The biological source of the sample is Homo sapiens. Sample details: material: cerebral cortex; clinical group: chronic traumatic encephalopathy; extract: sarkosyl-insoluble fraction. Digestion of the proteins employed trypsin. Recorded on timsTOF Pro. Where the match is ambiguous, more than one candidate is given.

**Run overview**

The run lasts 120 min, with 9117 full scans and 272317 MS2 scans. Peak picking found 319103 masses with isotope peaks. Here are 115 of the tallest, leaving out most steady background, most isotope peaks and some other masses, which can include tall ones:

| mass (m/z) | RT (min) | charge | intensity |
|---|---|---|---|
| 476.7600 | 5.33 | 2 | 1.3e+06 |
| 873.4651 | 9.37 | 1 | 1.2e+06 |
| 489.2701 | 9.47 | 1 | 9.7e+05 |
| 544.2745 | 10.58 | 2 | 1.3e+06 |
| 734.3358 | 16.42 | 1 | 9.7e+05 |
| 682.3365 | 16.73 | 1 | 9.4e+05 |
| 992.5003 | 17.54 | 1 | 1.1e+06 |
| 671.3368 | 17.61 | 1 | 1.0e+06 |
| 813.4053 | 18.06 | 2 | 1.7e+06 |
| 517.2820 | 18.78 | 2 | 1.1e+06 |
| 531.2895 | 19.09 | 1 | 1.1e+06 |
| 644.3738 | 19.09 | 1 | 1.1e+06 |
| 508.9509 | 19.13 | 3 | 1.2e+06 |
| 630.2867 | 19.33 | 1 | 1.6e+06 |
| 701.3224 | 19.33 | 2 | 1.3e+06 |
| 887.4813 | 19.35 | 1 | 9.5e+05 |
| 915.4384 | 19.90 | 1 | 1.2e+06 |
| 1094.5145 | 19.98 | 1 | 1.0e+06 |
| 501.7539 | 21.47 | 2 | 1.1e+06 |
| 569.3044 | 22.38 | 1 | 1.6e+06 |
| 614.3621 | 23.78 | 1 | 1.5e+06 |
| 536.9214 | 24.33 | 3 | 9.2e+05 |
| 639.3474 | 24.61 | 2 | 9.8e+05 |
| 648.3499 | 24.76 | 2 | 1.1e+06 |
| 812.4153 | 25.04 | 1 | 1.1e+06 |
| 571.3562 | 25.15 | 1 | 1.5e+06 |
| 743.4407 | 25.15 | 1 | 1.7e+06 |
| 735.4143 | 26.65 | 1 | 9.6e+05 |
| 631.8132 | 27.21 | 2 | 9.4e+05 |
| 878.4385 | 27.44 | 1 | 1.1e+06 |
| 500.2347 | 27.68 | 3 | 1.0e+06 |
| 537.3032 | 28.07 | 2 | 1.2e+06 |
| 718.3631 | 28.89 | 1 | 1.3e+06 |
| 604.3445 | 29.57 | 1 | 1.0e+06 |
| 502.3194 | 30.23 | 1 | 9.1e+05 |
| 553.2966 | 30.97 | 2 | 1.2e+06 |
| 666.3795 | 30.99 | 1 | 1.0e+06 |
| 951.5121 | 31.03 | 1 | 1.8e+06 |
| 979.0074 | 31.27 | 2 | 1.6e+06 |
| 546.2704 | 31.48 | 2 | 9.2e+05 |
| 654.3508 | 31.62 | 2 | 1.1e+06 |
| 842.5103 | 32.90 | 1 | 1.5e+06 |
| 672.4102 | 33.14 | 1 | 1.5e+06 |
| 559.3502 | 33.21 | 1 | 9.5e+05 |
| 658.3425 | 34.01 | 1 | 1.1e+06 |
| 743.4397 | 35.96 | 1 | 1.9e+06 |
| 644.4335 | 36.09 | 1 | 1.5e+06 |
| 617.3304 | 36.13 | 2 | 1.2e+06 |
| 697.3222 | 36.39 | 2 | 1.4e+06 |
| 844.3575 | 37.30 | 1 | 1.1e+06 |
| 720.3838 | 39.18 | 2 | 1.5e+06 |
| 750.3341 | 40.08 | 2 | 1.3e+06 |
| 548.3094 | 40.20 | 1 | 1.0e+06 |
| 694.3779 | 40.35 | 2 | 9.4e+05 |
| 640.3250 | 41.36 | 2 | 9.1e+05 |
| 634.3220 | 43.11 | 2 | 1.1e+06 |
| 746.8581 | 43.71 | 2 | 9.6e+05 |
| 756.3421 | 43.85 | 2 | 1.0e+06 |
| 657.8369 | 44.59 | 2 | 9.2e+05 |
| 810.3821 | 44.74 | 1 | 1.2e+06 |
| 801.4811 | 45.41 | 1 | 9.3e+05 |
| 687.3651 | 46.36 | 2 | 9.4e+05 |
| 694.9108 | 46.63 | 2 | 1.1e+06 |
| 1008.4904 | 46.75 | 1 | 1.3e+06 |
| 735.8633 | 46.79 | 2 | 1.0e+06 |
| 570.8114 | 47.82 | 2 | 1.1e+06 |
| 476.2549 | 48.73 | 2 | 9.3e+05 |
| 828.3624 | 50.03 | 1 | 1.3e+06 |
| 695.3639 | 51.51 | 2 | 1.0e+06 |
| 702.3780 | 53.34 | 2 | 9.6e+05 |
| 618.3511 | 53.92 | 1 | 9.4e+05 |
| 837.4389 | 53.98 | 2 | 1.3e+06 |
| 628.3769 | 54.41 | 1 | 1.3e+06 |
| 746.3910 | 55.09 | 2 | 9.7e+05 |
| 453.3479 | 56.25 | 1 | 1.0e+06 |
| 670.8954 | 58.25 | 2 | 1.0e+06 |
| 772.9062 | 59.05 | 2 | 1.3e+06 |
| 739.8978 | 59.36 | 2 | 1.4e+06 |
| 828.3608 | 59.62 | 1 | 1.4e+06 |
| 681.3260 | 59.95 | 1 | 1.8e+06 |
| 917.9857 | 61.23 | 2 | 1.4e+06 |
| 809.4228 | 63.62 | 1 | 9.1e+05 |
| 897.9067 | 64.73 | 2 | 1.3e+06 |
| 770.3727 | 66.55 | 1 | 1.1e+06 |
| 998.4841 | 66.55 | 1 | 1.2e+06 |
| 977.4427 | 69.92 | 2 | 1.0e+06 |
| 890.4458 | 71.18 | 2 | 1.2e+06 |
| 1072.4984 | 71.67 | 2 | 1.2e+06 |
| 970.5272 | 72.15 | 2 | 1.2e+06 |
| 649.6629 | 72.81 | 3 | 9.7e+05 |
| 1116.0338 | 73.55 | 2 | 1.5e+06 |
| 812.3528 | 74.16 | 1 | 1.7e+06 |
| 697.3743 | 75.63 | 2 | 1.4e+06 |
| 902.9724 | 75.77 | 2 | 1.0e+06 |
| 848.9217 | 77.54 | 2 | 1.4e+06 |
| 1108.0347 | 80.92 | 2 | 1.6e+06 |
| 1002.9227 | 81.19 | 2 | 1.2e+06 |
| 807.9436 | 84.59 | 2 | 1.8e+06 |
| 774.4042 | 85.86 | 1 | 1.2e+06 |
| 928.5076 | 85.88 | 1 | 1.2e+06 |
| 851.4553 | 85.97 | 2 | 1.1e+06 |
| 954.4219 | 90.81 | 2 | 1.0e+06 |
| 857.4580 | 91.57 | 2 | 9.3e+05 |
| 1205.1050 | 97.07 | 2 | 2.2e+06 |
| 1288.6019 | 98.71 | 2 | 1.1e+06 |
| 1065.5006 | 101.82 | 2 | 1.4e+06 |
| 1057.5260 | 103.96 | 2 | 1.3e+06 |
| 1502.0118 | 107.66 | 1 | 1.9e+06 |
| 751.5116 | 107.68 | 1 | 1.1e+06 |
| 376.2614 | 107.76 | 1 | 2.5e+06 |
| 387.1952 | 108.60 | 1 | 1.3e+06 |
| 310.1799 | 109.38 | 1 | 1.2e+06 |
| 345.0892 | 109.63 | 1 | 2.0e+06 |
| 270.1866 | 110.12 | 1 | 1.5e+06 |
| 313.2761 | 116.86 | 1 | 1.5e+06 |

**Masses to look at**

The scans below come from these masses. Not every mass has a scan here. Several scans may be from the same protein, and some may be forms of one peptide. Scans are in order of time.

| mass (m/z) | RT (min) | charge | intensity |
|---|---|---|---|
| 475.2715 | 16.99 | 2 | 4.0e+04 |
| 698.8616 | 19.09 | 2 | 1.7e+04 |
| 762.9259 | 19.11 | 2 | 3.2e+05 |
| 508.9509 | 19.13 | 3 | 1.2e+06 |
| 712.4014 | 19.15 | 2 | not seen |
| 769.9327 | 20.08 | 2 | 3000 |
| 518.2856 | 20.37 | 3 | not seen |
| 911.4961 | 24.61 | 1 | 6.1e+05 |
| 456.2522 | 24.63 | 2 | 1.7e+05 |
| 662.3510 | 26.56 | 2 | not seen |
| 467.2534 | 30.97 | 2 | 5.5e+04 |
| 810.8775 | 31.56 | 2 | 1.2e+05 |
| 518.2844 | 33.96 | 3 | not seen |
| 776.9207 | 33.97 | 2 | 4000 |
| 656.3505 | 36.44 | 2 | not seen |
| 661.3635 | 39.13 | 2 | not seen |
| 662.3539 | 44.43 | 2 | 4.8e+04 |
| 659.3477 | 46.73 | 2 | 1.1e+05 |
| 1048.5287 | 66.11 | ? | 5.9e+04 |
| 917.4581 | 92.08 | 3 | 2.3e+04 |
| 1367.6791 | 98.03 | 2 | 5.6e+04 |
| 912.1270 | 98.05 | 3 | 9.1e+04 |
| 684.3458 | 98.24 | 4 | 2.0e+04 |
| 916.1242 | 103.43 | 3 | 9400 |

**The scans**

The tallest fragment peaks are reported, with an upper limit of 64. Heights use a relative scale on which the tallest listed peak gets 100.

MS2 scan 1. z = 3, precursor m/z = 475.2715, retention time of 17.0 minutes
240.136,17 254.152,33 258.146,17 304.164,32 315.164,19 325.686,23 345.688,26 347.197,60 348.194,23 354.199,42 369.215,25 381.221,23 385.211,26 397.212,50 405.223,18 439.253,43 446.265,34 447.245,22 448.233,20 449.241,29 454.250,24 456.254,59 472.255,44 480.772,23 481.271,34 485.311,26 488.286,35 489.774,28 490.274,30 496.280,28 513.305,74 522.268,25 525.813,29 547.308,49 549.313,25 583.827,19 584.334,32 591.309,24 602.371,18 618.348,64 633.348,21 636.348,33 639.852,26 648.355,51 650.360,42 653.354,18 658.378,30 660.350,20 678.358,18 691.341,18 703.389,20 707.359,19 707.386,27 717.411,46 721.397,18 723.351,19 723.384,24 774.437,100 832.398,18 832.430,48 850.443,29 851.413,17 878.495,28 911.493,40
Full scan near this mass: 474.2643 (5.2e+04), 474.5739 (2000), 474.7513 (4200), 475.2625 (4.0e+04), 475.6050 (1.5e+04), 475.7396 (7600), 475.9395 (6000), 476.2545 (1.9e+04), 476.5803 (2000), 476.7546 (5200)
Peak assignments:
y_3 +AEK	347.197
y_4 +V	446.265
y_5 +T	547.308
y_6 +A	618.348
y_7 +V	717.411
y_8 +G	774.437
y_9 +H	911.493
y_9(2+)	456.254
y_12(2+) +GVV	583.827
y_13(2+) +E	648.355
b_2 +KE	258.146
b_3 +G	315.164
b_5 +VV	513.305
b_6 +H	650.360
b_6(2+)	325.686
b_7 +G	707.386
b_7(2+)	354.199
b_9(2+) +VA	439.253
b_10(2+) +T	489.774
y_9-H2O(2+)	447.245
b_2-H2O	240.136
b_4-NH3	397.212
b_5-NH3	496.280
b_6-NH3	633.348
b_7-NH3(2+)	345.688
b_10-H2O(2+)	480.772
a_5	485.311
internal-EGVV	385.211
b_10(2+) isotope	490.274
Ranked matches:
* KEGVVHGVATVAEK (almost certain, 99%)
Source protein: Alpha-synuclein (SNCA, P37840)

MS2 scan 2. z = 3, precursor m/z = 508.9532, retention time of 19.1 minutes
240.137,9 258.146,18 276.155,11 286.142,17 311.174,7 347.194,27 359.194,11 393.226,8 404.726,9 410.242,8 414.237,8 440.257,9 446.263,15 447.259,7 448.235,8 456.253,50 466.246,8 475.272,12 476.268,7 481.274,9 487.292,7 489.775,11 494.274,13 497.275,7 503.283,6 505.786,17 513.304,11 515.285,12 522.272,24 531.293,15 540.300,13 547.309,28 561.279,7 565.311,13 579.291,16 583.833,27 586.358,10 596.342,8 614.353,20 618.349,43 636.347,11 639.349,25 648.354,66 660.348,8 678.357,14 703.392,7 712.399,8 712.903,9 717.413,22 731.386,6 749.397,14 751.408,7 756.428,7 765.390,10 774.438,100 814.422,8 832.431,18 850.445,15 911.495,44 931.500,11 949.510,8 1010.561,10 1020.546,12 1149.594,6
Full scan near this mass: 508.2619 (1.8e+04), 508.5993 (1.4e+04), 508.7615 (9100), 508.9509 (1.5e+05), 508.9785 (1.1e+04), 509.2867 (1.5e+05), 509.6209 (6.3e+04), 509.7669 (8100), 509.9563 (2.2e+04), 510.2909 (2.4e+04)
Against scan 1, this peptide measures about 101.05 Da heavier. The peaks in common include that scan's y_5, y_6, y_7, y_8, y_9, y_9(2+), y_12(2+) and y_13(2+). Moved by the same mass, divided by the ion's charge: that scan's b_2 to 359.194 (b_3 here), b_5 to 614.353 (b_6 here), b_6 to 751.408 (b_7 here), b_7(2+) to 404.726 (b_8(2+) here), b_9(2+) to 489.775 (b_10(2+) here).
Peak assignments:
y_2 +EK	276.155
y_3 +A	347.194
y_4 +V	446.263
y_5 +T	547.309
y_6 +A	618.349
y_7 +V	717.413
y_8 +G	774.438
y_9 +H	911.495
y_9(2+)	456.253
y_10 +V	1010.561
y_10(2+)	505.786
y_12(2+) +GV	583.833
y_13(2+) +E	648.354
y_14(2+) +K	712.399
y_14(3+)	475.272
b_3 +TKE	359.194
b_5 +GV	515.285
b_5(2+)	258.146
b_6 +V	614.353
b_7 +H	751.408
b_8(2+) +G	404.726
b_10(2+) +VA	489.775
b_11(2+) +T	540.300
y_8-H2O	756.428
y_13-H2O(2+)	639.349
y_14-H2O(2+)	703.392
b_5-H2O	497.275
b_6-H2O	596.342
b_11-H2O(2+)	531.293
a_5	487.292
a_6	586.358
precursor-NH3(3+)	503.283
internal-EGV	286.142
internal-GVVH	393.226
internal-KEGV	414.237
y_14(2+) isotope	712.903
Ranked matches:
* TKEGVVHGVATVAEK (almost certain, 99%)
Source protein: Alpha-synuclein (SNCA, P37840)

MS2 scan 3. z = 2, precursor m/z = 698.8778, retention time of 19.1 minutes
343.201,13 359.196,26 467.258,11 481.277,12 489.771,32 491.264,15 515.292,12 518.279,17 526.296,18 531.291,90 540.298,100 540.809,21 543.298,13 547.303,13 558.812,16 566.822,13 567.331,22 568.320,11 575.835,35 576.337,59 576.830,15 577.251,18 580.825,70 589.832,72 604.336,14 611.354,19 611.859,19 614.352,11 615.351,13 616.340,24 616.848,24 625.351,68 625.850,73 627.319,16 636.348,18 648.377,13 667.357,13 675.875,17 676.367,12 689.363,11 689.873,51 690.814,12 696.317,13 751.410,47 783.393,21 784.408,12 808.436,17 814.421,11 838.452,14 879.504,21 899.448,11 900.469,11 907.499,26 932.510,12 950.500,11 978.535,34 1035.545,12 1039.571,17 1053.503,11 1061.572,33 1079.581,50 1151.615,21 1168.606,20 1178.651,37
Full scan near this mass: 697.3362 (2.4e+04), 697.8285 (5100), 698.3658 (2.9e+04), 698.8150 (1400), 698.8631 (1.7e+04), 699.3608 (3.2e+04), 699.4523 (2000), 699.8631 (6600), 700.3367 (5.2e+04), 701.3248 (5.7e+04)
Relative to scan 2, this peptide measures about 128.10 Da lighter. Recurring here: scan 2's b_3, b_5, b_6, b_7, b_10(2+) and b_11(2+). Moved by the same mass: that scan's y_9 to 783.393 (y_8 here).
Peak assignments:
y_8	783.393
y_10(2+) +VV	491.264
b_3 +TKE	359.196
b_5 +GV	515.292
b_6 +V	614.352
b_7 +H	751.410
b_8 +G	808.436
b_9 +V	907.499
b_10 +A	978.535
b_10(2+)	489.771
b_11 +T	1079.581
b_11(2+)	540.298
b_12 +V	1178.651
b_12(2+)	589.832
b_13(2+) +A	625.351
b_11-H2O	1061.572
b_11-H2O(2+)	531.291
b_12-H2O(2+)	580.825
b_13-H2O(2+)	616.340
a_9	879.504
precursor-H2O(2+)	689.873
b_13-H2O(2+) isotope	616.848
b_13(2+) isotope	625.850
Ranked matches:
* TKEGVVHGVATVAE (almost certain, 99%)
Source protein: Alpha-synuclein (SNCA, P37840)

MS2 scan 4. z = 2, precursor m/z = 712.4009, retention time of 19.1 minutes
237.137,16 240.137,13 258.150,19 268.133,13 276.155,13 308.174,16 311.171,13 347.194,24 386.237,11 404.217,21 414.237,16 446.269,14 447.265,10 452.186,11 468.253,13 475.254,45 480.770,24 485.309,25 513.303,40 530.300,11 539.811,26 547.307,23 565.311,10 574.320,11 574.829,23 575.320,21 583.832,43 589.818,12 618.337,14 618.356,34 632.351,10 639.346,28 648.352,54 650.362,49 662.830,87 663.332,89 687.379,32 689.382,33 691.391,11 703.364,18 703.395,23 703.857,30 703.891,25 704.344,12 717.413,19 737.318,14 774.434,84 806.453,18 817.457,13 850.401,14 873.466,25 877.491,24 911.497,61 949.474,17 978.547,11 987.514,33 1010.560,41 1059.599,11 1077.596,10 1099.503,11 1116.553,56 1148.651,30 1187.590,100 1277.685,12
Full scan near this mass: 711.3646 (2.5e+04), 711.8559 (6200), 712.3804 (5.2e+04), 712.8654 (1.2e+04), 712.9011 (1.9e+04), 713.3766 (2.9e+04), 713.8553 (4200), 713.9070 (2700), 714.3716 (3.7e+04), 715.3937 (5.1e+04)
Same neutral mass as scan 1, at another charge, but 2 min later. The peaks in common include that scan's y_4, y_5, y_6, y_7, y_8, y_9, y_12(2+) and y_13(2+).
Peak assignments:
y_2 +EK	276.155
y_3 +A	347.194
y_4 +V	446.269
y_5 +T	547.307
y_6 +A	618.337
y_7 +V	717.413
y_8 +G	774.434
y_9 +H	911.497
y_10 +V	1010.560
y_12(2+) +GV	583.832
y_13(2+) +E	648.352
b_4	414.237
b_5 +V	513.303
b_6 +H	650.362
b_8 +GV	806.453
b_9 +A	877.491
b_10 +T	978.547
b_11 +V	1077.596
b_12 +A	1148.651
b_12(2+)	574.829
b_13 +E	1277.685
b_13(2+)	639.346
y_12-NH3(2+)	575.320
b_2-H2O	240.137
b_6-H2O	632.351
b_7-H2O	689.382
b_10-H2O(2+)	480.770
b_11-H2O	1059.599
b_11-H2O(2+)	530.300
a_4	386.237
a_5	485.309
precursor-H2O(2+)	703.395
precursor-NH3(2+)	703.891
internal-VH	237.137
Ranked matches:
* KEGVVHGVATVAEK (almost certain, 99%)
Source protein: Alpha-synuclein (SNCA, P37840)

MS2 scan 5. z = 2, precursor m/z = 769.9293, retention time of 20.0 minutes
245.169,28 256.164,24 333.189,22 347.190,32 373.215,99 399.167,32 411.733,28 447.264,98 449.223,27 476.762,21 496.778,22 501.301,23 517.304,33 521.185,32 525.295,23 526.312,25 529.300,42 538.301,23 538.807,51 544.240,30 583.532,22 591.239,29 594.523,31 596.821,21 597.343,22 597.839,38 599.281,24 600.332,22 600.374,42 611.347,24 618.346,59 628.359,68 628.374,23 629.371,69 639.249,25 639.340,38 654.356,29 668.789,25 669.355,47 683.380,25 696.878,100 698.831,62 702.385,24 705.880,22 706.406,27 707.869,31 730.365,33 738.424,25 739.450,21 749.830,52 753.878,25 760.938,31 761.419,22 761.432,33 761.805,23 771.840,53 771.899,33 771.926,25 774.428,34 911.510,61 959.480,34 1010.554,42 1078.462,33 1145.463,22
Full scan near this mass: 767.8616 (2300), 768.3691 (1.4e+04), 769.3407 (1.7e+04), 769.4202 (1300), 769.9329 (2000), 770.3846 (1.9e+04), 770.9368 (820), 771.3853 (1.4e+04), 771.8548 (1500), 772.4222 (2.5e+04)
Peak assignments:
y_3 +AEK	347.190
y_6 +ATV	618.346
y_8 +GV	774.428
y_9 +H	911.510
y_10 +V	1010.554
b_3 +TK(+14.02)E	373.215
b_5 +GV	529.300
b_6 +V	628.359
b_8(2+) +HG	411.733
b_10(2+) +VA	496.778
b_14(2+)	696.878
y_6-H2O	600.332
y_13-H2O(2+)	639.340
b_6-NH3	611.347
b_11-H2O(2+)	538.301
a_5	501.301
a_6	600.374
precursor-H2O(2+)	760.938
precursor-NH3(2+)	761.419
internal-GVV	256.164
Ranked matches:
* TK(+14.02)EGVVHGVATVAEK (about even, 45%)
* TKE(+14.02)GVVHGVATVAEK (about even, 40%)
The peaks do not settle the modification site.
Source protein: Alpha-synuclein (SNCA, P37840)

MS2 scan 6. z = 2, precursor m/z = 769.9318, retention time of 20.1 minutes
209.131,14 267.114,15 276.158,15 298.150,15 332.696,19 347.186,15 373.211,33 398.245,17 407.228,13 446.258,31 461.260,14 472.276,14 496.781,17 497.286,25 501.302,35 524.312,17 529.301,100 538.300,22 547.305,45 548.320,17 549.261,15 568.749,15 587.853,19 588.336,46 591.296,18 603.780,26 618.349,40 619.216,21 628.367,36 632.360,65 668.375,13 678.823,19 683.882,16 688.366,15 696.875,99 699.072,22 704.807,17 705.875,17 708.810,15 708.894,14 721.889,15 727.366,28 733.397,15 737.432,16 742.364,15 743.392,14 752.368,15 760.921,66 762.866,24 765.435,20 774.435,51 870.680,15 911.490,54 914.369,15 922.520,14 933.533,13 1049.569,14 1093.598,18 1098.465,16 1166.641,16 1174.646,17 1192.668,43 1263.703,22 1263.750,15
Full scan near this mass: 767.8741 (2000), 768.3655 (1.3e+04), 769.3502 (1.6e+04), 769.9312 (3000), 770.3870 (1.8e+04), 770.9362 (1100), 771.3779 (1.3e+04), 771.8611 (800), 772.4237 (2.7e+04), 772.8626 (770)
Peak assignments:
y_2 +EK	276.158
y_3 +A	347.186
y_4 +V	446.258
y_5 +T	547.305
y_6 +A	618.349
y_8 +GV	774.435
y_9 +H	911.490
y_12 +GVV	1166.641
b_3 +TK(+14.02)E	373.211
b_5 +GV	529.301
b_6 +V	628.367
b_7 +H	765.435
b_9(2+) +GV	461.260
b_10(2+) +A	496.781
b_11 +T	1093.598
b_12 +V	1192.668
b_13 +A	1263.703
b_13(2+)	632.360
b_14(2+) +E	696.875
b_11-H2O(2+)	538.300
b_12-H2O	1174.646
b_12-NH3(2+)	588.336
b_14-NH3(2+)	688.366
a_5	501.302
a_7	737.432
precursor-H2O(2+)	760.921
Ranked matches:
* TK(+14.02)EGVVHGVATVAEK (about even, 45%)
* TKE(+14.02)GVVHGVATVAEK (about even, 40%)
The peaks do not settle the modification site.
Source protein: Alpha-synuclein (SNCA, P37840)

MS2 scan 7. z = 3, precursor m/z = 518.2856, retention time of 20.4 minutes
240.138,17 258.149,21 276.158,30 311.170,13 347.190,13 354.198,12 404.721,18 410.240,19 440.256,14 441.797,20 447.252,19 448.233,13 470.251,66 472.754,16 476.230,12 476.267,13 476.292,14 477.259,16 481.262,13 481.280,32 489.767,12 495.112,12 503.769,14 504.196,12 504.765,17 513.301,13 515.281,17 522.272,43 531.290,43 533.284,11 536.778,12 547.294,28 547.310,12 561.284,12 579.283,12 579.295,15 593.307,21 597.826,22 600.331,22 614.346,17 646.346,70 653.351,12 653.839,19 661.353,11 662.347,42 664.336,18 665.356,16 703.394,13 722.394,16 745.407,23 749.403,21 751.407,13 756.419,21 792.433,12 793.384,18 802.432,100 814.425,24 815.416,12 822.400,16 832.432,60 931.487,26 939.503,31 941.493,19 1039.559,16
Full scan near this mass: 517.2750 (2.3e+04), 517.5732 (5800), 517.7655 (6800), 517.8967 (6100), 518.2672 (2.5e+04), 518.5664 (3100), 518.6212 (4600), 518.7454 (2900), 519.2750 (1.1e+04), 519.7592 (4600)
Compared with scan 2, the neutral mass is about 28.00 Da heavier. Recurring here: scan 2's b_5, b_5(2+), b_6, b_7, b_8(2+), b_10(2+), y_2 and y_3. Moved by the same mass, divided by the ion's charge: that scan's y_6 to 646.346, y_7 to 745.407, y_8 to 802.432, y_9 to 939.503, y_9(2+) to 470.251.
Peak assignments:
y_2 +EK	276.158
y_3 +A	347.190
y_6 +AT(+27.99)V	646.346
y_7 +V	745.407
y_8 +G	802.432
y_9 +H	939.503
y_9(2+)	470.251
y_12(2+) +GVV	597.826
y_13(2+) +E	662.347
b_5	515.281
b_5(2+)	258.149
b_6 +V	614.346
b_7 +H	751.407
b_8(2+) +G	404.721
b_10(2+) +VA	489.767
y_13-H2O(2+)	653.351
y_13-NH3(2+)	653.839
b_10-NH3(2+)	481.262
Ranked matches:
* TKEGVVHGVAT(+27.99)VAEK (more likely than not, 70%)
Source protein: Alpha-synuclein (SNCA, P37840), if the peptide is right

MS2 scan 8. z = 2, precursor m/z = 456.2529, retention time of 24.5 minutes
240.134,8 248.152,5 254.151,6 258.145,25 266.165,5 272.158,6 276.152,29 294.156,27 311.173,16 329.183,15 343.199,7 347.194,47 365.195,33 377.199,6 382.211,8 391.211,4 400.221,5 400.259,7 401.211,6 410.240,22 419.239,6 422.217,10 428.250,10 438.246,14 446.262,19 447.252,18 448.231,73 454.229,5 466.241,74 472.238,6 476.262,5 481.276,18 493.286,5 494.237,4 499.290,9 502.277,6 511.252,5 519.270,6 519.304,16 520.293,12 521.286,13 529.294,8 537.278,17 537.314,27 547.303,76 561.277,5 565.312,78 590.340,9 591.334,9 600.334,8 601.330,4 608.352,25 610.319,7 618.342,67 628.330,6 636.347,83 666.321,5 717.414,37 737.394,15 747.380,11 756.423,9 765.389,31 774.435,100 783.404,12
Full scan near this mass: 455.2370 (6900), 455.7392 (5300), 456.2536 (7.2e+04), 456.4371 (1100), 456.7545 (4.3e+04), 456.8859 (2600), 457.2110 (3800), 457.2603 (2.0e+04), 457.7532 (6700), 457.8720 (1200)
Relative to scan 4, the neutral mass is about 512.30 Da lighter. The peaks in common include that scan's y_2, y_3, y_4, y_5, y_6, y_7 and y_8. Shifted by that mass: scan 4's b_8 to 294.156 (b_3 here), b_9 to 365.195 (b_4 here), b_10 to 466.241 (b_5 here), b_11 to 565.312 (b_6 here), b_12 to 636.347 (b_7 here).
Peak assignments:
y_2 +EK	276.152
y_3 +A	347.194
y_4 +V	446.262
y_5 +T	547.303
y_6 +A	618.342
y_7 +V	717.414
y_8 +G	774.435
b_3 +HGV	294.156
b_4 +A	365.195
b_5 +T	466.241
b_6 +V	565.312
b_7 +A	636.347
b_8 +E	765.389
y_2-H2O	258.145
y_3-H2O	329.183
y_4-H2O	428.250
y_5-H2O	529.294
y_6-H2O	600.334
y_6-NH3	601.330
y_8-H2O	756.423
b_5-H2O	448.231
b_8-H2O	747.380
a_3	266.165
a_5	438.246
a_6	537.314
a_7	608.352
a_8	737.394
precursor-H2O(2+)	447.252
internal-VAT-H2O	254.151
internal-VAT	272.158
internal-ATVA	343.199
Ranked matches:
* HGVATVAEK (almost certain, 99%)
Source protein: Alpha-synuclein (SNCA, P37840)

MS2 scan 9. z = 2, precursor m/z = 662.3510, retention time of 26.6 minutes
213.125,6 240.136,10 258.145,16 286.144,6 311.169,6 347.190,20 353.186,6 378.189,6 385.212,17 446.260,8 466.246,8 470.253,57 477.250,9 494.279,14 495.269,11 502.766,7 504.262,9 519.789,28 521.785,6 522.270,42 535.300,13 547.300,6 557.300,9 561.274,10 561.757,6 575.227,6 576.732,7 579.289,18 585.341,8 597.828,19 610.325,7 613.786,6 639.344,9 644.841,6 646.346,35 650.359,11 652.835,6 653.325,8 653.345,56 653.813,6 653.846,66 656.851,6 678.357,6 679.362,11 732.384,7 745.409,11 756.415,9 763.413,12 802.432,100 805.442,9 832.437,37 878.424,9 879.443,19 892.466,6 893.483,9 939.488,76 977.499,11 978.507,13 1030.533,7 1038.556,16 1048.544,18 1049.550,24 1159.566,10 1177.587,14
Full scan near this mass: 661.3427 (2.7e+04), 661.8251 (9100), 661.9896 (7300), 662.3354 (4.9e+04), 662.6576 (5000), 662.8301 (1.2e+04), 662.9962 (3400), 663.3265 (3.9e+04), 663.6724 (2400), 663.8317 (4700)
Against scan 4, this peptide measures about 100.10 Da lighter. Shared peaks include that scan's y_3 and y_4. Moved by the same mass: that scan's b_11 to 977.499 (b_10 here), b_12 to 1048.544 (b_11 here), b_13 to 1177.587 (b_12 here).
Peak assignments:
y_3 +AEK	347.190
y_4 +V	446.260
y_6 +AT(+27.99)	646.346
y_7 +V	745.409
y_8 +G	802.432
y_9 +H	939.488
y_9(2+)	470.253
y_10 +V	1038.556
y_10(2+)	519.789
y_12(2+) +GV	597.828
b_3 +EGV	286.144
b_4 +V	385.212
b_5 +H	522.270
b_6 +G	579.289
b_7 +V	678.357
b_9 +AT(+27.99)	878.424
b_10 +V	977.499
b_11 +A	1048.544
b_12 +E	1177.587
y_5-H2O	557.300
b_5-H2O	504.262
b_6-H2O	561.274
b_11-H2O	1030.533
b_12-H2O	1159.566
a_3	258.145
a_7	650.359
precursor-H2O(2+)	653.345
precursor-NH3(2+)	653.846
b_10 isotope	978.507
Ranked matches:
* EGVVHGVAT(+27.99)VAEK (highly likely, 85%)
Source protein: Alpha-synuclein (SNCA, P37840)

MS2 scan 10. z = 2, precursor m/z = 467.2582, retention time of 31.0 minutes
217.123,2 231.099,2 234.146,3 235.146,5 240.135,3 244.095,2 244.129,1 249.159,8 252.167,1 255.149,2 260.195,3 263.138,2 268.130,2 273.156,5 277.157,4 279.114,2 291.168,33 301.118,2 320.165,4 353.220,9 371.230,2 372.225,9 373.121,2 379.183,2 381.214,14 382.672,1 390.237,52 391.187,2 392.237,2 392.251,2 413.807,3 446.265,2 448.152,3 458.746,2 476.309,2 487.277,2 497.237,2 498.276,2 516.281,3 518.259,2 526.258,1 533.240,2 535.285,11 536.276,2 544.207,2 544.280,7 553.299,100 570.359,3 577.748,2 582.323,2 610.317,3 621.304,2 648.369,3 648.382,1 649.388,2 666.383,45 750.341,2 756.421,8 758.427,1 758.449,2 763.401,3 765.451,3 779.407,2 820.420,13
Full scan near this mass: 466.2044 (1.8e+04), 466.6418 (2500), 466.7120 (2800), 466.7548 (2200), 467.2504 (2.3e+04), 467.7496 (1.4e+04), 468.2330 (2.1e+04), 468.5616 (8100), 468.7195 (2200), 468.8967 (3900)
Peak assignments:
y_2 +SK	234.146
y_3 +G	291.168
y_4 +V	390.237
y_5 +Y	553.299
y_5(2+)	277.157
y_6 +L	666.383
y_7 +V	765.451
b_3 +(-18.01)-EGV	268.130
b_4 +L	381.214
b_5 +Y	544.280
y_3-H2O	273.156
y_4-H2O	372.225
y_5-H2O	535.285
y_5-NH3	536.276
y_6-H2O	648.369
a_3	240.135
a_4	353.220
a_5	516.281
precursor-NH3(2+)	458.746
internal-YV-CO	235.146
internal-VGS	244.129
internal-YV	263.138
internal-YVG	320.165
Ranked matches:
* (-18.01)-EGVLYVGSK (more likely than not, 75%)
Source protein: Alpha-synuclein (SNCA, P37840) (or a close relative), if the peptide is right

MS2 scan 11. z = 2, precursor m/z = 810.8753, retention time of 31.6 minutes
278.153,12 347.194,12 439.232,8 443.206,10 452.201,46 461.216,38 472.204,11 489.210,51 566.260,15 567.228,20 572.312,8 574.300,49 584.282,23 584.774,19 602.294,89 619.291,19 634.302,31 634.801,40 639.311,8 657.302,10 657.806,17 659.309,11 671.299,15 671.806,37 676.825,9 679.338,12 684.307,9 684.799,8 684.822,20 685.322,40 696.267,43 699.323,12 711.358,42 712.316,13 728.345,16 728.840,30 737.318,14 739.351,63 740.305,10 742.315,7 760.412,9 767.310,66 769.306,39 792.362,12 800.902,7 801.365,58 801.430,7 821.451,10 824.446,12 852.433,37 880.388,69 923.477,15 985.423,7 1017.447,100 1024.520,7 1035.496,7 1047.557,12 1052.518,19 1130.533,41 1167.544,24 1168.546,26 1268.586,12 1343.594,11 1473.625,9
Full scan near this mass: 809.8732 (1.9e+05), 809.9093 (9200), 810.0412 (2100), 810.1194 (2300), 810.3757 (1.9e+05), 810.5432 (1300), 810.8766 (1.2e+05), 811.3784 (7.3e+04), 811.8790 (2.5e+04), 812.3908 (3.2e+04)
Peak assignments: no assignments
Ranked matches: unknown
Several fragments fit a peptide of similar m/z: YSTHLHLAEDC(+71.04)MK (2+, m/z 809.87): y_2 278.153, y_3 452.201, b_4 489.210, y_4 567.228, b_5 602.294, y_5 696.267, b_6 739.351, y_6 767.310, b_7 852.433, y_7 880.388, b_8 923.477, y_8 1017.447, b_9 1052.518, y_9 1130.533, b_10 1167.544

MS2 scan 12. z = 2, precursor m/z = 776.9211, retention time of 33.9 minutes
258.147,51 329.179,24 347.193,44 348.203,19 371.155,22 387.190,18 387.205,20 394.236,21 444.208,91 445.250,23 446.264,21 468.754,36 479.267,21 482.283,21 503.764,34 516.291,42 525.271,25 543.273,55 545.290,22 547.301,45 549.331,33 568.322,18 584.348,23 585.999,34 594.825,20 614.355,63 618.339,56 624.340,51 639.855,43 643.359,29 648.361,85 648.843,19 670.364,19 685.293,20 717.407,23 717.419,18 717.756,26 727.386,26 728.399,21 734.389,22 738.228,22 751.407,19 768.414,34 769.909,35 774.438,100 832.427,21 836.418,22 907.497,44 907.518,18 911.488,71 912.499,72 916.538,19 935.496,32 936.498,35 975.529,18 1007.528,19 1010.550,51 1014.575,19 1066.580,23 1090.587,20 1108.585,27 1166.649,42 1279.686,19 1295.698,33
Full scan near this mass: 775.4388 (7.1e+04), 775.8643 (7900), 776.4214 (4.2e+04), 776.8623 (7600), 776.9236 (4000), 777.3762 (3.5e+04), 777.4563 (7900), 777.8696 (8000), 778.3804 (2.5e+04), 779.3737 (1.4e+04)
Compared with scan 2, this peptide measures about 27.99 Da heavier. Recurring here: scan 2's y_4, y_5, y_6, y_7, y_8, y_9, y_10 and y_13(2+). Shifted by that mass, divided by the ion's charge: scan 2's b_3 to 387.190, b_5 to 543.273, b_10(2+) to 503.764.
Peak assignments:
y_3 +AEK	347.193
y_4 +V	446.264
y_5 +T	547.301
y_6 +A	618.339
y_7 +V	717.419
y_8 +G	774.438
y_9 +H	911.488
y_10 +V	1010.550
y_12 +GV	1166.649
y_13 +E	1295.698
y_13(2+)	648.361
b_2 +(+27.99)-TK	258.147
b_3 +E	387.190
b_4 +G	444.208
b_5 +V	543.273
b_8 +VHG	836.418
b_9 +V	935.496
b_10(2+) +A	503.764
y_3-H2O	329.179
b_5-H2O	525.271
b_6-H2O	624.340
b_11-H2O(2+)	545.290
b_12-H2O(2+)	594.825
a_9	907.497
precursor-NH3(2+)	768.414
y_9 isotope	912.499
b_9 isotope	936.498
Ranked matches:
* (+27.99)-TKEGVVHGVATVAEK (about even, 60%)
* TK(+27.99)EGVVHGVATVAEK (less likely, 25%)
* T(+27.99)KEGVVHGVATVAEK (less likely, 5%)
The peaks do not settle the modification site.
Source protein: Alpha-synuclein (SNCA, P37840)

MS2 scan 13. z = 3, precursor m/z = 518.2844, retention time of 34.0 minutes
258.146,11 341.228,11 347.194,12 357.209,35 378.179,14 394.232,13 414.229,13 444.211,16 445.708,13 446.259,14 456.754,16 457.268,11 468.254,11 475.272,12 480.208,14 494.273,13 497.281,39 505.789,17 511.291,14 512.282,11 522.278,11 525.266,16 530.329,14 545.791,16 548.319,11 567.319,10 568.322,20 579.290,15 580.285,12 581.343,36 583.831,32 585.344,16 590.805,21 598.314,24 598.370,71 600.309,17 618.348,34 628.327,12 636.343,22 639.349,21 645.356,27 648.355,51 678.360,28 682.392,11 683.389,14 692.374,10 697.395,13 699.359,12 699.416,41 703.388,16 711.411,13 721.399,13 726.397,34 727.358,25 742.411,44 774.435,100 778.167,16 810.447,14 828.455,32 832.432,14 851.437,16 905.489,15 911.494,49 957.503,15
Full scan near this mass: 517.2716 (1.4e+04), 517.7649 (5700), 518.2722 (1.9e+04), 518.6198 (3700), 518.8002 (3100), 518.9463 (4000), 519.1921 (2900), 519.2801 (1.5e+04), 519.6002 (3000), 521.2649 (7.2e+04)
Against scan 2, this peptide measures about 27.99 Da heavier. The peaks in common include scan 2's y_3, y_4, y_6, y_8, y_9, y_10(2+), y_12(2+) and y_13(2+). Shifted by that mass, divided by the ion's charge: that scan's y_14(2+) to 726.397.
Peak assignments:
y_3 +AEK	347.194
y_4 +V	446.259
y_6 +AT	618.348
y_8 +GV	774.435
y_9 +H	911.494
y_10(2+) +V	505.789
y_12(2+) +GV	583.831
y_13(2+) +E	648.355
y_14(2+) +K(+27.99)	726.397
b_2 +TK(+27.99)	258.146
b_4 +EG	444.211
b_9(2+)	468.254
b_13(2+)	639.349
y_7-H2O	699.416
y_10-NH3(2+)	497.281
b_5-H2O	525.266
precursor-H2O(3+)	512.282
Ranked matches:
* TK(+27.99)EGVVHGVATVAEK (more likely than not, 70%)
* T(+27.99)KEGVVHGVATVAEK (less likely, 15%)
* (+27.99)-TKEGVVHGVATVAEK (less likely, 5%)
The peaks do not settle the modification site.
Source protein: Alpha-synuclein (SNCA, P37840)

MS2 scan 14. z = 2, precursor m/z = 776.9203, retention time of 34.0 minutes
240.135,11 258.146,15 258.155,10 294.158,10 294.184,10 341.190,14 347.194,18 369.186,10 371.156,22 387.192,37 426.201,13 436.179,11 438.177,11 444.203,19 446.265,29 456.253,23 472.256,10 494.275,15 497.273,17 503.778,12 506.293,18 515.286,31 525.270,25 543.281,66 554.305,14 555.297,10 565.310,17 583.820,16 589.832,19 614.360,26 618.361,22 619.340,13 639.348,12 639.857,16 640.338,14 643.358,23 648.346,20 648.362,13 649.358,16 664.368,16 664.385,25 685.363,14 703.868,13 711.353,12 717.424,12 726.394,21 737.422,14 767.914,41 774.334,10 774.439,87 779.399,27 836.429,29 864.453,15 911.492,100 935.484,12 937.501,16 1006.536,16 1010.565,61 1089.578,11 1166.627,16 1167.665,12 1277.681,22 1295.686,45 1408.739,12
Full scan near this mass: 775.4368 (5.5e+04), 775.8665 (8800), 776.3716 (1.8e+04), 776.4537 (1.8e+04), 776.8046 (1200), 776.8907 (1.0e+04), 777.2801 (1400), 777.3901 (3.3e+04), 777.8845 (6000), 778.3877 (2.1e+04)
Peak assignments:
y_3 +AEK	347.194
y_4 +V	446.265
y_7 +VAT	717.424
y_8 +G	774.439
y_9 +H	911.492
y_9(2+)	456.253
y_10 +V	1010.565
y_12(2+) +GV	583.820
y_13 +E	1295.686
y_13(2+)	648.346
b_2 +(+27.99)-TK	258.146
b_3 +E	387.192
b_4 +G	444.203
b_5 +V	543.281
b_7 +VH	779.399
b_8 +G	836.429
b_9 +V	935.484
b_10 +A	1006.536
b_10(2+)	503.778
b_13 +TVA	1277.681
b_13(2+)	639.348
b_14(2+) +E	703.868
y_10-NH3(2+)	497.273
b_2-H2O	240.135
b_4-H2O	426.201
b_5-H2O	525.270
b_11-H2O	1089.578
a_5	515.286
precursor-H2O(2+)	767.914
internal-VHG	294.158
Ranked matches:
* (+27.99)-TKEGVVHGVATVAEK (about even, 50%)
* TK(+27.99)EGVVHGVATVAEK (less likely, 35%)
* T(+27.99)KEGVVHGVATVAEK (less likely, 5%)
The peaks do not settle the modification site.
Source protein: Alpha-synuclein (SNCA, P37840)

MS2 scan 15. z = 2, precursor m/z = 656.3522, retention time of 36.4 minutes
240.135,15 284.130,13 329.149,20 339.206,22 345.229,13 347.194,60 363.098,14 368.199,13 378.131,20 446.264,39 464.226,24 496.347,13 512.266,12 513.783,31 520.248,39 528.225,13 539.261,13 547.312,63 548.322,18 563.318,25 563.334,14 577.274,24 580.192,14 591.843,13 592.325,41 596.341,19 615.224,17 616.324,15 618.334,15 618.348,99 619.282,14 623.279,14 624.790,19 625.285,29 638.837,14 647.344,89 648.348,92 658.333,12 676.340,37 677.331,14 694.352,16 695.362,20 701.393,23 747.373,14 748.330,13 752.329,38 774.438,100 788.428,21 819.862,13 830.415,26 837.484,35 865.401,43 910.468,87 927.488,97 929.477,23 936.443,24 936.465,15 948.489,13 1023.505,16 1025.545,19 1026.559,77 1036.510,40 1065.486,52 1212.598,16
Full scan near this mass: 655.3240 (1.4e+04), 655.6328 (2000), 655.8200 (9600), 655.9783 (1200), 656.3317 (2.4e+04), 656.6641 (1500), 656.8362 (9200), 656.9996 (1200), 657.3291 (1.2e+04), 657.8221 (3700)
Compared with scan 9, the neutral mass is about 12.00 Da lighter. Shared peaks include that scan's y_3 and y_4. Moved by the same mass, divided by the ion's charge: that scan's y_9 to 927.488, y_10 to 1026.559, y_10(2+) to 513.783.
Peak assignments:
y_3 +AEK	347.194
y_4 +V	446.264
y_5 +T	547.312
y_6 +A	618.348
y_8 +GV	774.438
y_9 +H(+15.99)	927.488
y_10 +V	1026.559
y_10(2+)	513.783
y_11(2+) +V	563.318
b_7	694.352
y_9-NH3	910.468
b_5-H2O	520.248
b_6-H2O	577.274
b_7-H2O	676.340
b_8-H2O	747.373
precursor-H2O(2+)	647.344
Ranked matches:
* EGVVH(+15.99)GVATVAEK (highly likely, 90%)
Source protein: Alpha-synuclein (SNCA, P37840)

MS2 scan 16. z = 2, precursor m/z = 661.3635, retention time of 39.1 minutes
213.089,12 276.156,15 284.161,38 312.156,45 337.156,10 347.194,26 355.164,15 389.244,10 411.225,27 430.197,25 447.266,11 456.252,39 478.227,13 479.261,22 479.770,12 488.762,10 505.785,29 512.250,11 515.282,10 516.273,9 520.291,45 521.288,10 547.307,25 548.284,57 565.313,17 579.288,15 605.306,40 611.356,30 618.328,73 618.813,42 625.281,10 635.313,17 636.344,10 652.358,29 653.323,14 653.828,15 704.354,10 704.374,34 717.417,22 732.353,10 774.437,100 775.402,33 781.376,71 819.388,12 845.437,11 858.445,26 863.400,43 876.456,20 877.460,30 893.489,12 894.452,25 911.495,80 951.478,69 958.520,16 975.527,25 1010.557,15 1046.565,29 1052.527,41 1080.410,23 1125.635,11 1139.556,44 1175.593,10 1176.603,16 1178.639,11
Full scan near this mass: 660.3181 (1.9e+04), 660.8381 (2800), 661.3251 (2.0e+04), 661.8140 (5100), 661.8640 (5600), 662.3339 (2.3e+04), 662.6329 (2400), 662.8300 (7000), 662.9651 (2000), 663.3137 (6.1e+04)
Relative to scan 9, the neutral mass is about 1.97 Da lighter. The peaks in common include that scan's y_3. Moved by the same mass: scan 9's b_9 to 876.456, b_10 to 975.527, b_11 to 1046.565.
Peak assignments:
y_2 +EK	276.156
y_3 +A	347.194
y_5 +TV	547.307
y_7 +VA	717.417
y_8 +G	774.437
y_9 +H	911.495
y_9(2+)	456.252
y_10 +V	1010.557
y_10(2+)	505.785
b_2 +(+26.02)-EG	213.089
b_3 +V	312.156
b_4 +V	411.225
b_5 +H	548.284
b_6 +G	605.306
b_7 +V	704.374
b_9 +AT	876.456
b_10 +V	975.527
b_11 +A	1046.565
y_9-H2O	893.489
b_9-H2O	858.445
b_10-H2O(2+)	479.261
a_3	284.161
a_5	520.291
precursor-H2O(2+)	652.358
Ranked matches:
* (+26.02)-EGVVHGVATVAEK (highly likely, 85%)
Source protein: Alpha-synuclein (SNCA, P37840)

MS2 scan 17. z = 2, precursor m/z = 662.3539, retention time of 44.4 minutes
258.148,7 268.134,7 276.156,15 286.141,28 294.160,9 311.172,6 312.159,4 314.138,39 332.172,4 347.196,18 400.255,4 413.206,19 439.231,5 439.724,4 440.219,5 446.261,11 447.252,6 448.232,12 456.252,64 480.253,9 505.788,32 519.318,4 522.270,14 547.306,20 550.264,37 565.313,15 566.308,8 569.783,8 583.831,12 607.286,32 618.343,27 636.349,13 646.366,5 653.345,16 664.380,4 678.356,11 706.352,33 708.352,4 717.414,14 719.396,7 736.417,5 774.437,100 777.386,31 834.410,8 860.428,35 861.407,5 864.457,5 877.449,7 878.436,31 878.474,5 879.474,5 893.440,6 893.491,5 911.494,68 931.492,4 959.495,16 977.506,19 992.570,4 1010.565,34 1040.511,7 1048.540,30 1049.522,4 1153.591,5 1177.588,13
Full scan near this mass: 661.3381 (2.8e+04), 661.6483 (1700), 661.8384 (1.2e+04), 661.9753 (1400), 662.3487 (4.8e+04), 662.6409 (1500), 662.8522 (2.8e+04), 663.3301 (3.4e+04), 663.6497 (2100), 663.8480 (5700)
The same precursor as scan 9, but 18 min later. A modification may sit on another residue here, which would move the fragments between the two sites. Recurring here: that scan's b_9, b_10, b_11, b_12, y_3 and y_4.
Peak assignments:
y_2 +EK	276.156
y_3 +A	347.196
y_4 +V	446.261
y_5 +T	547.306
y_6 +A	618.343
y_7 +V	717.414
y_8 +G	774.437
y_9 +H	911.494
y_9(2+)	456.252
y_10 +V	1010.565
y_10(2+)	505.788
y_12(2+) +GV	583.831
b_3 +(+27.99)-EGV	314.138
b_4 +V	413.206
b_5 +H	550.264
b_6 +G	607.286
b_7 +V	706.352
b_8 +A	777.386
b_9 +T	878.436
b_9(2+)	439.724
b_10 +V	977.506
b_11 +A	1048.540
b_12 +E	1177.588
y_2-H2O	258.148
y_9-H2O	893.491
y_9-H2O(2+)	447.252
b_9-H2O	860.428
b_10-H2O	959.495
b_10-H2O(2+)	480.253
a_3	286.141
a_5	522.270
a_7	678.356
precursor-H2O(2+)	653.345
Ranked matches:
* (+27.99)-EGVVHGVATVAEK (highly likely, 90%)
Source protein: Alpha-synuclein (SNCA, P37840)

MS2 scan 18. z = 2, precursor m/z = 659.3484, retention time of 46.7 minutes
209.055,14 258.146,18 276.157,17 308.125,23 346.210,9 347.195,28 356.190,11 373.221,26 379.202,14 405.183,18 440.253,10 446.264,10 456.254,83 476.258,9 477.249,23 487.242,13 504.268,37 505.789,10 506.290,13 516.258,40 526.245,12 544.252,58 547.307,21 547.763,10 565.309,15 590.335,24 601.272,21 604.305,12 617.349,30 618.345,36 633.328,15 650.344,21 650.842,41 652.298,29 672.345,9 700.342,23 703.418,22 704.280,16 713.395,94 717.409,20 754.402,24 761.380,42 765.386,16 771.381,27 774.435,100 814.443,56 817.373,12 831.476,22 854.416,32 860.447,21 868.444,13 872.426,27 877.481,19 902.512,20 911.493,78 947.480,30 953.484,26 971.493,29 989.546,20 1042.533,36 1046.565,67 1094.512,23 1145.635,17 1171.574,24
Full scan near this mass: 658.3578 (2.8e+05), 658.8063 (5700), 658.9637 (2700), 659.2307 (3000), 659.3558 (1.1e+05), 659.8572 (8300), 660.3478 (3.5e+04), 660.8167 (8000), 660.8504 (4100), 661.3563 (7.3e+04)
Relative to scan 16, the neutral mass is about 4.03 Da lighter. Recurring here: scan 16's y_2, y_3, y_5, y_7, y_8, y_9, y_9(2+) and y_10(2+). Shifted by that mass: scan 16's b_2 to 209.055, b_3 to 308.125, b_5 to 544.252, b_6 to 601.272, b_7 to 700.342.
Peak assignments:
y_2 +EK	276.157
y_3 +A	347.195
y_4 +V	446.264
y_5 +T	547.307
y_6 +A	618.345
y_7 +V	717.409
y_8 +G	774.435
y_9 +H	911.493
y_9(2+)	456.254
y_10(2+) +V	505.789
b_2 +E(+21.98)G	209.055
b_3 +V	308.125
b_5 +VH	544.252
b_6 +G	601.272
b_7 +V	700.342
b_8 +A	771.381
b_9 +T	872.426
b_10 +V	971.493
b_11 +A	1042.533
b_12 +E	1171.574
y_2-H2O	258.146
b_5-H2O	526.245
b_9-H2O	854.416
b_10-H2O	953.484
b_10-H2O(2+)	477.249
a_5	516.258
a_7	672.345
precursor-H2O(2+)	650.344
Ranked matches:
* EGVVHGVATVAEK, carrying a sodium ion in place of a proton (+21.982 Da) at an undetermined site (highly likely, 90%)
Source protein: Alpha-synuclein (SNCA, P37840)

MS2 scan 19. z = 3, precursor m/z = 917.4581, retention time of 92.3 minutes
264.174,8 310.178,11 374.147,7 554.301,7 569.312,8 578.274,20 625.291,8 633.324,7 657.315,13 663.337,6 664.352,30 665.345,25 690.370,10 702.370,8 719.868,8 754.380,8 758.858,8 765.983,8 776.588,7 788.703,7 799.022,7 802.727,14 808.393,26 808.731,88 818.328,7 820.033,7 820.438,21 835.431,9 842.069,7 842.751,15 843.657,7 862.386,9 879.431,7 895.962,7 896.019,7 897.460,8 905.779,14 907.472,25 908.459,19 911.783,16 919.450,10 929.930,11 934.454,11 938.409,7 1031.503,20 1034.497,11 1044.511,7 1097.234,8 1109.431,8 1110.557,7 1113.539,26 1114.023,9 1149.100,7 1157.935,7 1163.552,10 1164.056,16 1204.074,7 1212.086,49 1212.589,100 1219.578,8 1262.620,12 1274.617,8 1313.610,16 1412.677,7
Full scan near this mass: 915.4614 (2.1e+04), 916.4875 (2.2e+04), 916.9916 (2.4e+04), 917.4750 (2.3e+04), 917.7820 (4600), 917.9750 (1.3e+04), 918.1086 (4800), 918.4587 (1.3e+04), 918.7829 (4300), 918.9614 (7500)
Peak assignments:
y_5	664.352
y_7 +GV	820.438
y_8 +S	907.472
y_10(2+) +TM(+15.99)	578.274
y_12 +SA	1313.610
y_12(2+)	657.315
y_13 +V	1412.677
y_19(2+)	1031.503
y_21(2+) +TY	1163.552
y_22(2+) +P	1212.086
y_22(3+)	808.393
y_23(2+) +T	1262.620
b_3-H2O	310.178
b_14-NH3(2+)	754.380
precursor-NH3(3+)	911.783
y_21(2+) isotope	1164.056
y_22(2+) isotope	1212.589
Ranked matches:
* LP(+15.99)TPTYGDLNHLVSATM(+15.99)SGVTTC(+71.04)LR (about even, 40%)
Source protein: Tubulin beta-8 chain (TUBB8, Q3ZCM7) (or a close relative), if the peptide is right

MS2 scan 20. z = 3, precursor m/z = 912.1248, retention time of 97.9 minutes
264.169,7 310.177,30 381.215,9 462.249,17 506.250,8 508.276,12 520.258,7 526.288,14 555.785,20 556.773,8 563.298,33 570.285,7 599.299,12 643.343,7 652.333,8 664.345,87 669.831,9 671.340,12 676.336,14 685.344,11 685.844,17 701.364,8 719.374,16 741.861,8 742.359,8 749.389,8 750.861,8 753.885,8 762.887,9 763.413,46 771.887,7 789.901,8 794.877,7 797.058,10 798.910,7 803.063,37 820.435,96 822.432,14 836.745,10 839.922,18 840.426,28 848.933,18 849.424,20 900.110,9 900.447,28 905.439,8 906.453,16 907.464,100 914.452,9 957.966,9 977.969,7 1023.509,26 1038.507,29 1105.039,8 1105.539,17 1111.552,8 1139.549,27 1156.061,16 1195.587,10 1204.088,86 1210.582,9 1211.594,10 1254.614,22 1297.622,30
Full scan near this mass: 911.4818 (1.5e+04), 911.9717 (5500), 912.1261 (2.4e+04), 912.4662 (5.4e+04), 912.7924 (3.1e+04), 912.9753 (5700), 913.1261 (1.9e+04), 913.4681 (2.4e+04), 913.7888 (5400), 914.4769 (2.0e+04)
Peak assignments:
y_3 +C(+71.04)LR	462.249
y_4 +T	563.298
y_5 +T	664.345
y_6 +V	763.413
y_7 +G	820.435
y_8 +S	907.464
y_9 +M	1038.507
y_10 +T	1139.549
y_10(2+)	570.285
y_11 +A	1210.582
y_12 +S	1297.622
y_19(2+)	1023.509
y_20(2+) +Y	1105.039
y_22(2+) +PT	1204.088
y_22(3+)	803.063
y_23(2+) +T	1254.614
y_23(3+)	836.745
b_5	526.288
b_12(2+)	669.831
b_13(2+) +V	719.374
b_14(2+) +S	762.887
b_16(2+) +AT	848.933
b_17(2+) +M	914.452
b_18(2+) +S	957.966
y_22-NH3(2+)	1195.587
b_3-H2O	310.177
b_5-H2O	508.276
b_6-H2O	671.340
b_14-H2O(2+)	753.885
b_15-NH3(2+)	789.901
b_16-H2O(2+)	839.922
b_17-H2O(2+)	905.439
b_19-NH3(2+)	977.969
precursor-NH3(3+)	906.453
b_16-H2O(2+) isotope	840.426
y_20(2+) isotope	1105.539
y_11 isotope	1211.594
Ranked matches:
* LP(+15.99)TPTYGDLNHLVSATMSGVTTC(+71.04)LR (almost certain, 99%)
Source protein: Tubulin beta-8 chain (TUBB8, Q3ZCM7) (or a close relative)

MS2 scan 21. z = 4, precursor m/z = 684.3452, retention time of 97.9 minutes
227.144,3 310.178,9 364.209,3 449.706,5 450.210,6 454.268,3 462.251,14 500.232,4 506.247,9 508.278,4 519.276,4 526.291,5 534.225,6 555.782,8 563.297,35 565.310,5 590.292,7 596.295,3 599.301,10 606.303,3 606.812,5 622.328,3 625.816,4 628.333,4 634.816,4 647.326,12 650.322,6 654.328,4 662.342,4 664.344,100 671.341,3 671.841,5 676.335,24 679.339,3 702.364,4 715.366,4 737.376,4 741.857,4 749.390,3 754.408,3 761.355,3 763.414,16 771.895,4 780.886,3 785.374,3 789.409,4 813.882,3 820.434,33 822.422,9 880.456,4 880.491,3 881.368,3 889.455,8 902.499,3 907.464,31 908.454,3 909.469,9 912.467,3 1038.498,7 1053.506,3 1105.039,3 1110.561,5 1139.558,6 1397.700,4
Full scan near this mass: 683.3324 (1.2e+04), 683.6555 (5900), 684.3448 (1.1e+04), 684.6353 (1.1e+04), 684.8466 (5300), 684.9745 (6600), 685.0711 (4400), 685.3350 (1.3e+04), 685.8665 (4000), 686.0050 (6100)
The same neutral mass as scan 20, in a different charge state and at about the same time. Shared peaks include scan 20's y_4, y_5, y_6, y_7, y_8, y_9, y_10 and y_20(2+).
Peak assignments:
y_3 +C(+71.04)LR	462.251
y_4 +T	563.297
y_5 +T	664.344
y_6 +V	763.414
y_7 +G	820.434
y_8 +S	907.464
y_9 +M	1038.498
y_10 +T	1139.558
y_20(2+)	1105.039
b_5	526.291
y_5-NH3	647.326
y_8-H2O	889.455
b_3-H2O	310.178
b_5-H2O	508.278
b_6-H2O	671.341
b_15-H2O(2+)	789.409
Ranked matches:
* LP(+15.99)TPTYGDLNHLVSATMSGVTTC(+71.04)LR (more likely than not, 80%)
* LPTP(+15.99)TYGDLNHLVSATMSGVTTC(+71.04)LR (less likely, 5%)
The peaks do not settle the modification site.
Source protein: Tubulin beta-8 chain (TUBB8, Q3ZCM7) (or a close relative)

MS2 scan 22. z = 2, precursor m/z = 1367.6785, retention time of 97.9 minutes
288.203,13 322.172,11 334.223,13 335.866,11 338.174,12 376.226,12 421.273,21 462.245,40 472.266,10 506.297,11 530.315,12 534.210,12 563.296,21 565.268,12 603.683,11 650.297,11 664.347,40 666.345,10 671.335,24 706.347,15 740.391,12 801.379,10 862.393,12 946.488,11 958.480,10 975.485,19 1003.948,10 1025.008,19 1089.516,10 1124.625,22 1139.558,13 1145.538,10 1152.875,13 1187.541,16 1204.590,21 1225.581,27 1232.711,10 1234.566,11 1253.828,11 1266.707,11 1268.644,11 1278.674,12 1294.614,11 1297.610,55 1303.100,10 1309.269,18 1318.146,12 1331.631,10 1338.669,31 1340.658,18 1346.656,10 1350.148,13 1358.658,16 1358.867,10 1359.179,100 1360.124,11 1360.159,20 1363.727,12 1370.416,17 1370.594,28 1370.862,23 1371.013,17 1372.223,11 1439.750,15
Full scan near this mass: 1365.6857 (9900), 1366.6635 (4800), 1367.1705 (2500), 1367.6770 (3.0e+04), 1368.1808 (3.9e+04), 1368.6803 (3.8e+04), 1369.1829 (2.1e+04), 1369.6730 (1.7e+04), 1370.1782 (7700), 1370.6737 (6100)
Peak assignments:
y_2 +LR	288.203
y_3 +C(+71.04)	462.245
y_4 +T	563.296
y_5 +T	664.347
y_10	1139.558
y_12 +SA	1297.610
b_9	958.480
b_11 +NH(+15.99)	1225.581
b_12 +L	1338.669
precursor-H2O(2+)	1358.658
precursor-NH3(2+)	1359.179
Ranked matches:
* LPTPTYGDLNH(+15.99)LVSATMSGVTTC(+71.04)LR (about even, 45%)
* LP(+15.99)TPTYGDLNHLVSATMSGVTTC(+71.04)LR (less likely, 20%)
* LPTP(+15.99)TYGDLNHLVSATMSGVTTC(+71.04)LR (less likely, 20%)
The peaks do not settle the modification site.
Source protein: Tubulin beta-8 chain (TUBB8, Q3ZCM7) (or a close relative)

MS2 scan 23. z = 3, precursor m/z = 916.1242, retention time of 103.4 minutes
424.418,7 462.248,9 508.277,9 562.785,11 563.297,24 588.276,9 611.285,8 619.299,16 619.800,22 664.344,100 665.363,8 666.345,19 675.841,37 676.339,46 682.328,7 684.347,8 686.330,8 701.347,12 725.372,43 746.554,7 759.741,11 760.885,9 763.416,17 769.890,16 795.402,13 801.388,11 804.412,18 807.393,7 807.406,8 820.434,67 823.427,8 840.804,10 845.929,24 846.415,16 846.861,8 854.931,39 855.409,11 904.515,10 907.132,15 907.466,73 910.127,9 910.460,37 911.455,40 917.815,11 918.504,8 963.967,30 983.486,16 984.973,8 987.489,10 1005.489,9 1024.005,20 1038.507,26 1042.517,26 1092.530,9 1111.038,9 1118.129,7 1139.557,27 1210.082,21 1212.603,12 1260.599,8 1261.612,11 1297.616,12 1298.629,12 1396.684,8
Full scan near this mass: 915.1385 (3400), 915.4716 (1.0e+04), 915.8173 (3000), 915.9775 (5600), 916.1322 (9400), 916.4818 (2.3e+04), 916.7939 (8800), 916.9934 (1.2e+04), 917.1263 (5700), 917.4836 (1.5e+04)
Compared with scan 20, this peptide measures about 12.00 Da heavier. Shared peaks include scan 20's y_4, y_5, y_6, y_7, y_8, y_9, y_10 and y_12. Moved by the same mass, divided by the ion's charge: that scan's b_12(2+) to 675.841, b_13(2+) to 725.372, b_16(2+) to 854.931, b_18(2+) to 963.967.
Peak assignments:
y_3 +C(+71.04)LR	462.248
y_4 +T	563.297
y_5 +T	664.344
y_6 +V	763.416
y_7 +G	820.434
y_8 +S	907.466
y_9 +M	1038.507
y_10 +T	1139.557
y_12 +SA	1297.616
y_13 +V	1396.684
b_6	701.347
b_11(2+)	619.299
b_12(2+) +L	675.841
b_13(2+) +V	725.372
b_15(2+) +SA	804.412
b_16(2+) +T	854.931
b_18(2+) +MS	963.967
b_21(2+) +GVT	1092.530
b_15-H2O(2+)	795.402
b_16-H2O(2+)	845.929
b_16-NH3(2+)	846.415
b_17-H2O(2+)	911.455
b_19-H2O(2+)	983.486
precursor-H2O(3+)	910.127
precursor-NH3(3+)	910.460
b_11(2+) isotope	619.800
b_12(2+) isotope	676.339
y_12 isotope	1298.629
Ranked matches:
* (+27.99)-LPTPTYGDLNHLVSATMSGVTTC(+71.04)LR (more likely than not, 65%)
* LPT(+27.99)PTYGDLNHLVSATMSGVTTC(+71.04)LR (less likely, 5%)
* LPTPT(+27.99)YGDLNHLVSATMSGVTTC(+71.04)LR (less likely, 5%)
The peaks do not settle the modification site.
Source protein: Tubulin beta-8 chain (TUBB8, Q3ZCM7) (or a close relative), if the peptide is right

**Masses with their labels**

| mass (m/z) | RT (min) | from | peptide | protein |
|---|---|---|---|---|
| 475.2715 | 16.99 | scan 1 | KEGVVHGVATVAEK | SNCA |
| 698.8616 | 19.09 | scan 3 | TKEGVVHGVATVAE | SNCA |
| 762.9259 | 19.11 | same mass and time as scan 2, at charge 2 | TKEGVVHGVATVAEK | SNCA |
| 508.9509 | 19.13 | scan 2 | TKEGVVHGVATVAEK | SNCA |
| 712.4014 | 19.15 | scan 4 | KEGVVHGVATVAEK | SNCA |
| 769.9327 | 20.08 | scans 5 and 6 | TK(+14.02)EGVVHGVATVAEK (site uncertain) | SNCA |
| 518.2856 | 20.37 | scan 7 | TKEGVVHGVAT(+27.99)VAEK (uncertain) | SNCA, if the peptide is right |
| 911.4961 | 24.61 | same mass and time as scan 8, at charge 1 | HGVATVAEK | SNCA |
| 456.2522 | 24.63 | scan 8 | HGVATVAEK | SNCA |
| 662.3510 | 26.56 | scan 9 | EGVVHGVAT(+27.99)VAEK | SNCA |
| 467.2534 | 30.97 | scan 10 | (-18.01)-EGVLYVGSK (uncertain) | SNCA (or a close relative), if the peptide is right |
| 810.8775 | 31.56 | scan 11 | unknown | - |
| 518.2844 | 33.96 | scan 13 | TK(+27.99)EGVVHGVATVAEK (site uncertain) | SNCA |
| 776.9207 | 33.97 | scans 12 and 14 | (+27.99)-TKEGVVHGVATVAEK (site uncertain) | SNCA |
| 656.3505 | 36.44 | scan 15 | EGVVH(+15.99)GVATVAEK | SNCA |
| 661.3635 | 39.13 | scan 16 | (+26.02)-EGVVHGVATVAEK | SNCA |
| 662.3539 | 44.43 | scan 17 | (+27.99)-EGVVHGVATVAEK | SNCA |
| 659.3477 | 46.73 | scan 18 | EGVVHGVATVAEK, carrying a sodium ion in place of a proton (+21.982 Da) at an undetermined site | SNCA |
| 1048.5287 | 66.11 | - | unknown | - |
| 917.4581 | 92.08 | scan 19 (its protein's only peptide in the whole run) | LP(+15.99)TPTYGDLNHLVSATM(+15.99)SGVTTC(+71.04)LR (only a guess) | TUBB8 (or a close relative), if the peptide is right (rests on one peptide) |
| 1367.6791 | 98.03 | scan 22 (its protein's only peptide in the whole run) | LPTPTYGDLNH(+15.99)LVSATMSGVTTC(+71.04)LR (site uncertain) | TUBB8 (or a close relative) (rests on one peptide) |
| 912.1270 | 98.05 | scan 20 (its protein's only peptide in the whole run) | LP(+15.99)TPTYGDLNHLVSATMSGVTTC(+71.04)LR | TUBB8 (or a close relative) (rests on one peptide) |
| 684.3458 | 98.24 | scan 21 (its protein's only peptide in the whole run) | LP(+15.99)TPTYGDLNHLVSATMSGVTTC(+71.04)LR (site uncertain) | TUBB8 (or a close relative) (rests on one peptide) |
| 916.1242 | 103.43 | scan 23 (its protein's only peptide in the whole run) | (+27.99)-LPTPTYGDLNHLVSATMSGVTTC(+71.04)LR (uncertain) | TUBB8 (or a close relative), if the peptide is right (rests on one peptide) |

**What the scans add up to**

- Scans 1, 2, 3, 4, 5, 6, 8, 9, 12, 13, 14, 15, 16, 17 and 18: 5 peptides of Alpha-synuclein (SNCA, P37840). These scans cover residues 44-58 of its 140 residues. Scans 7 and 10 may belong here too.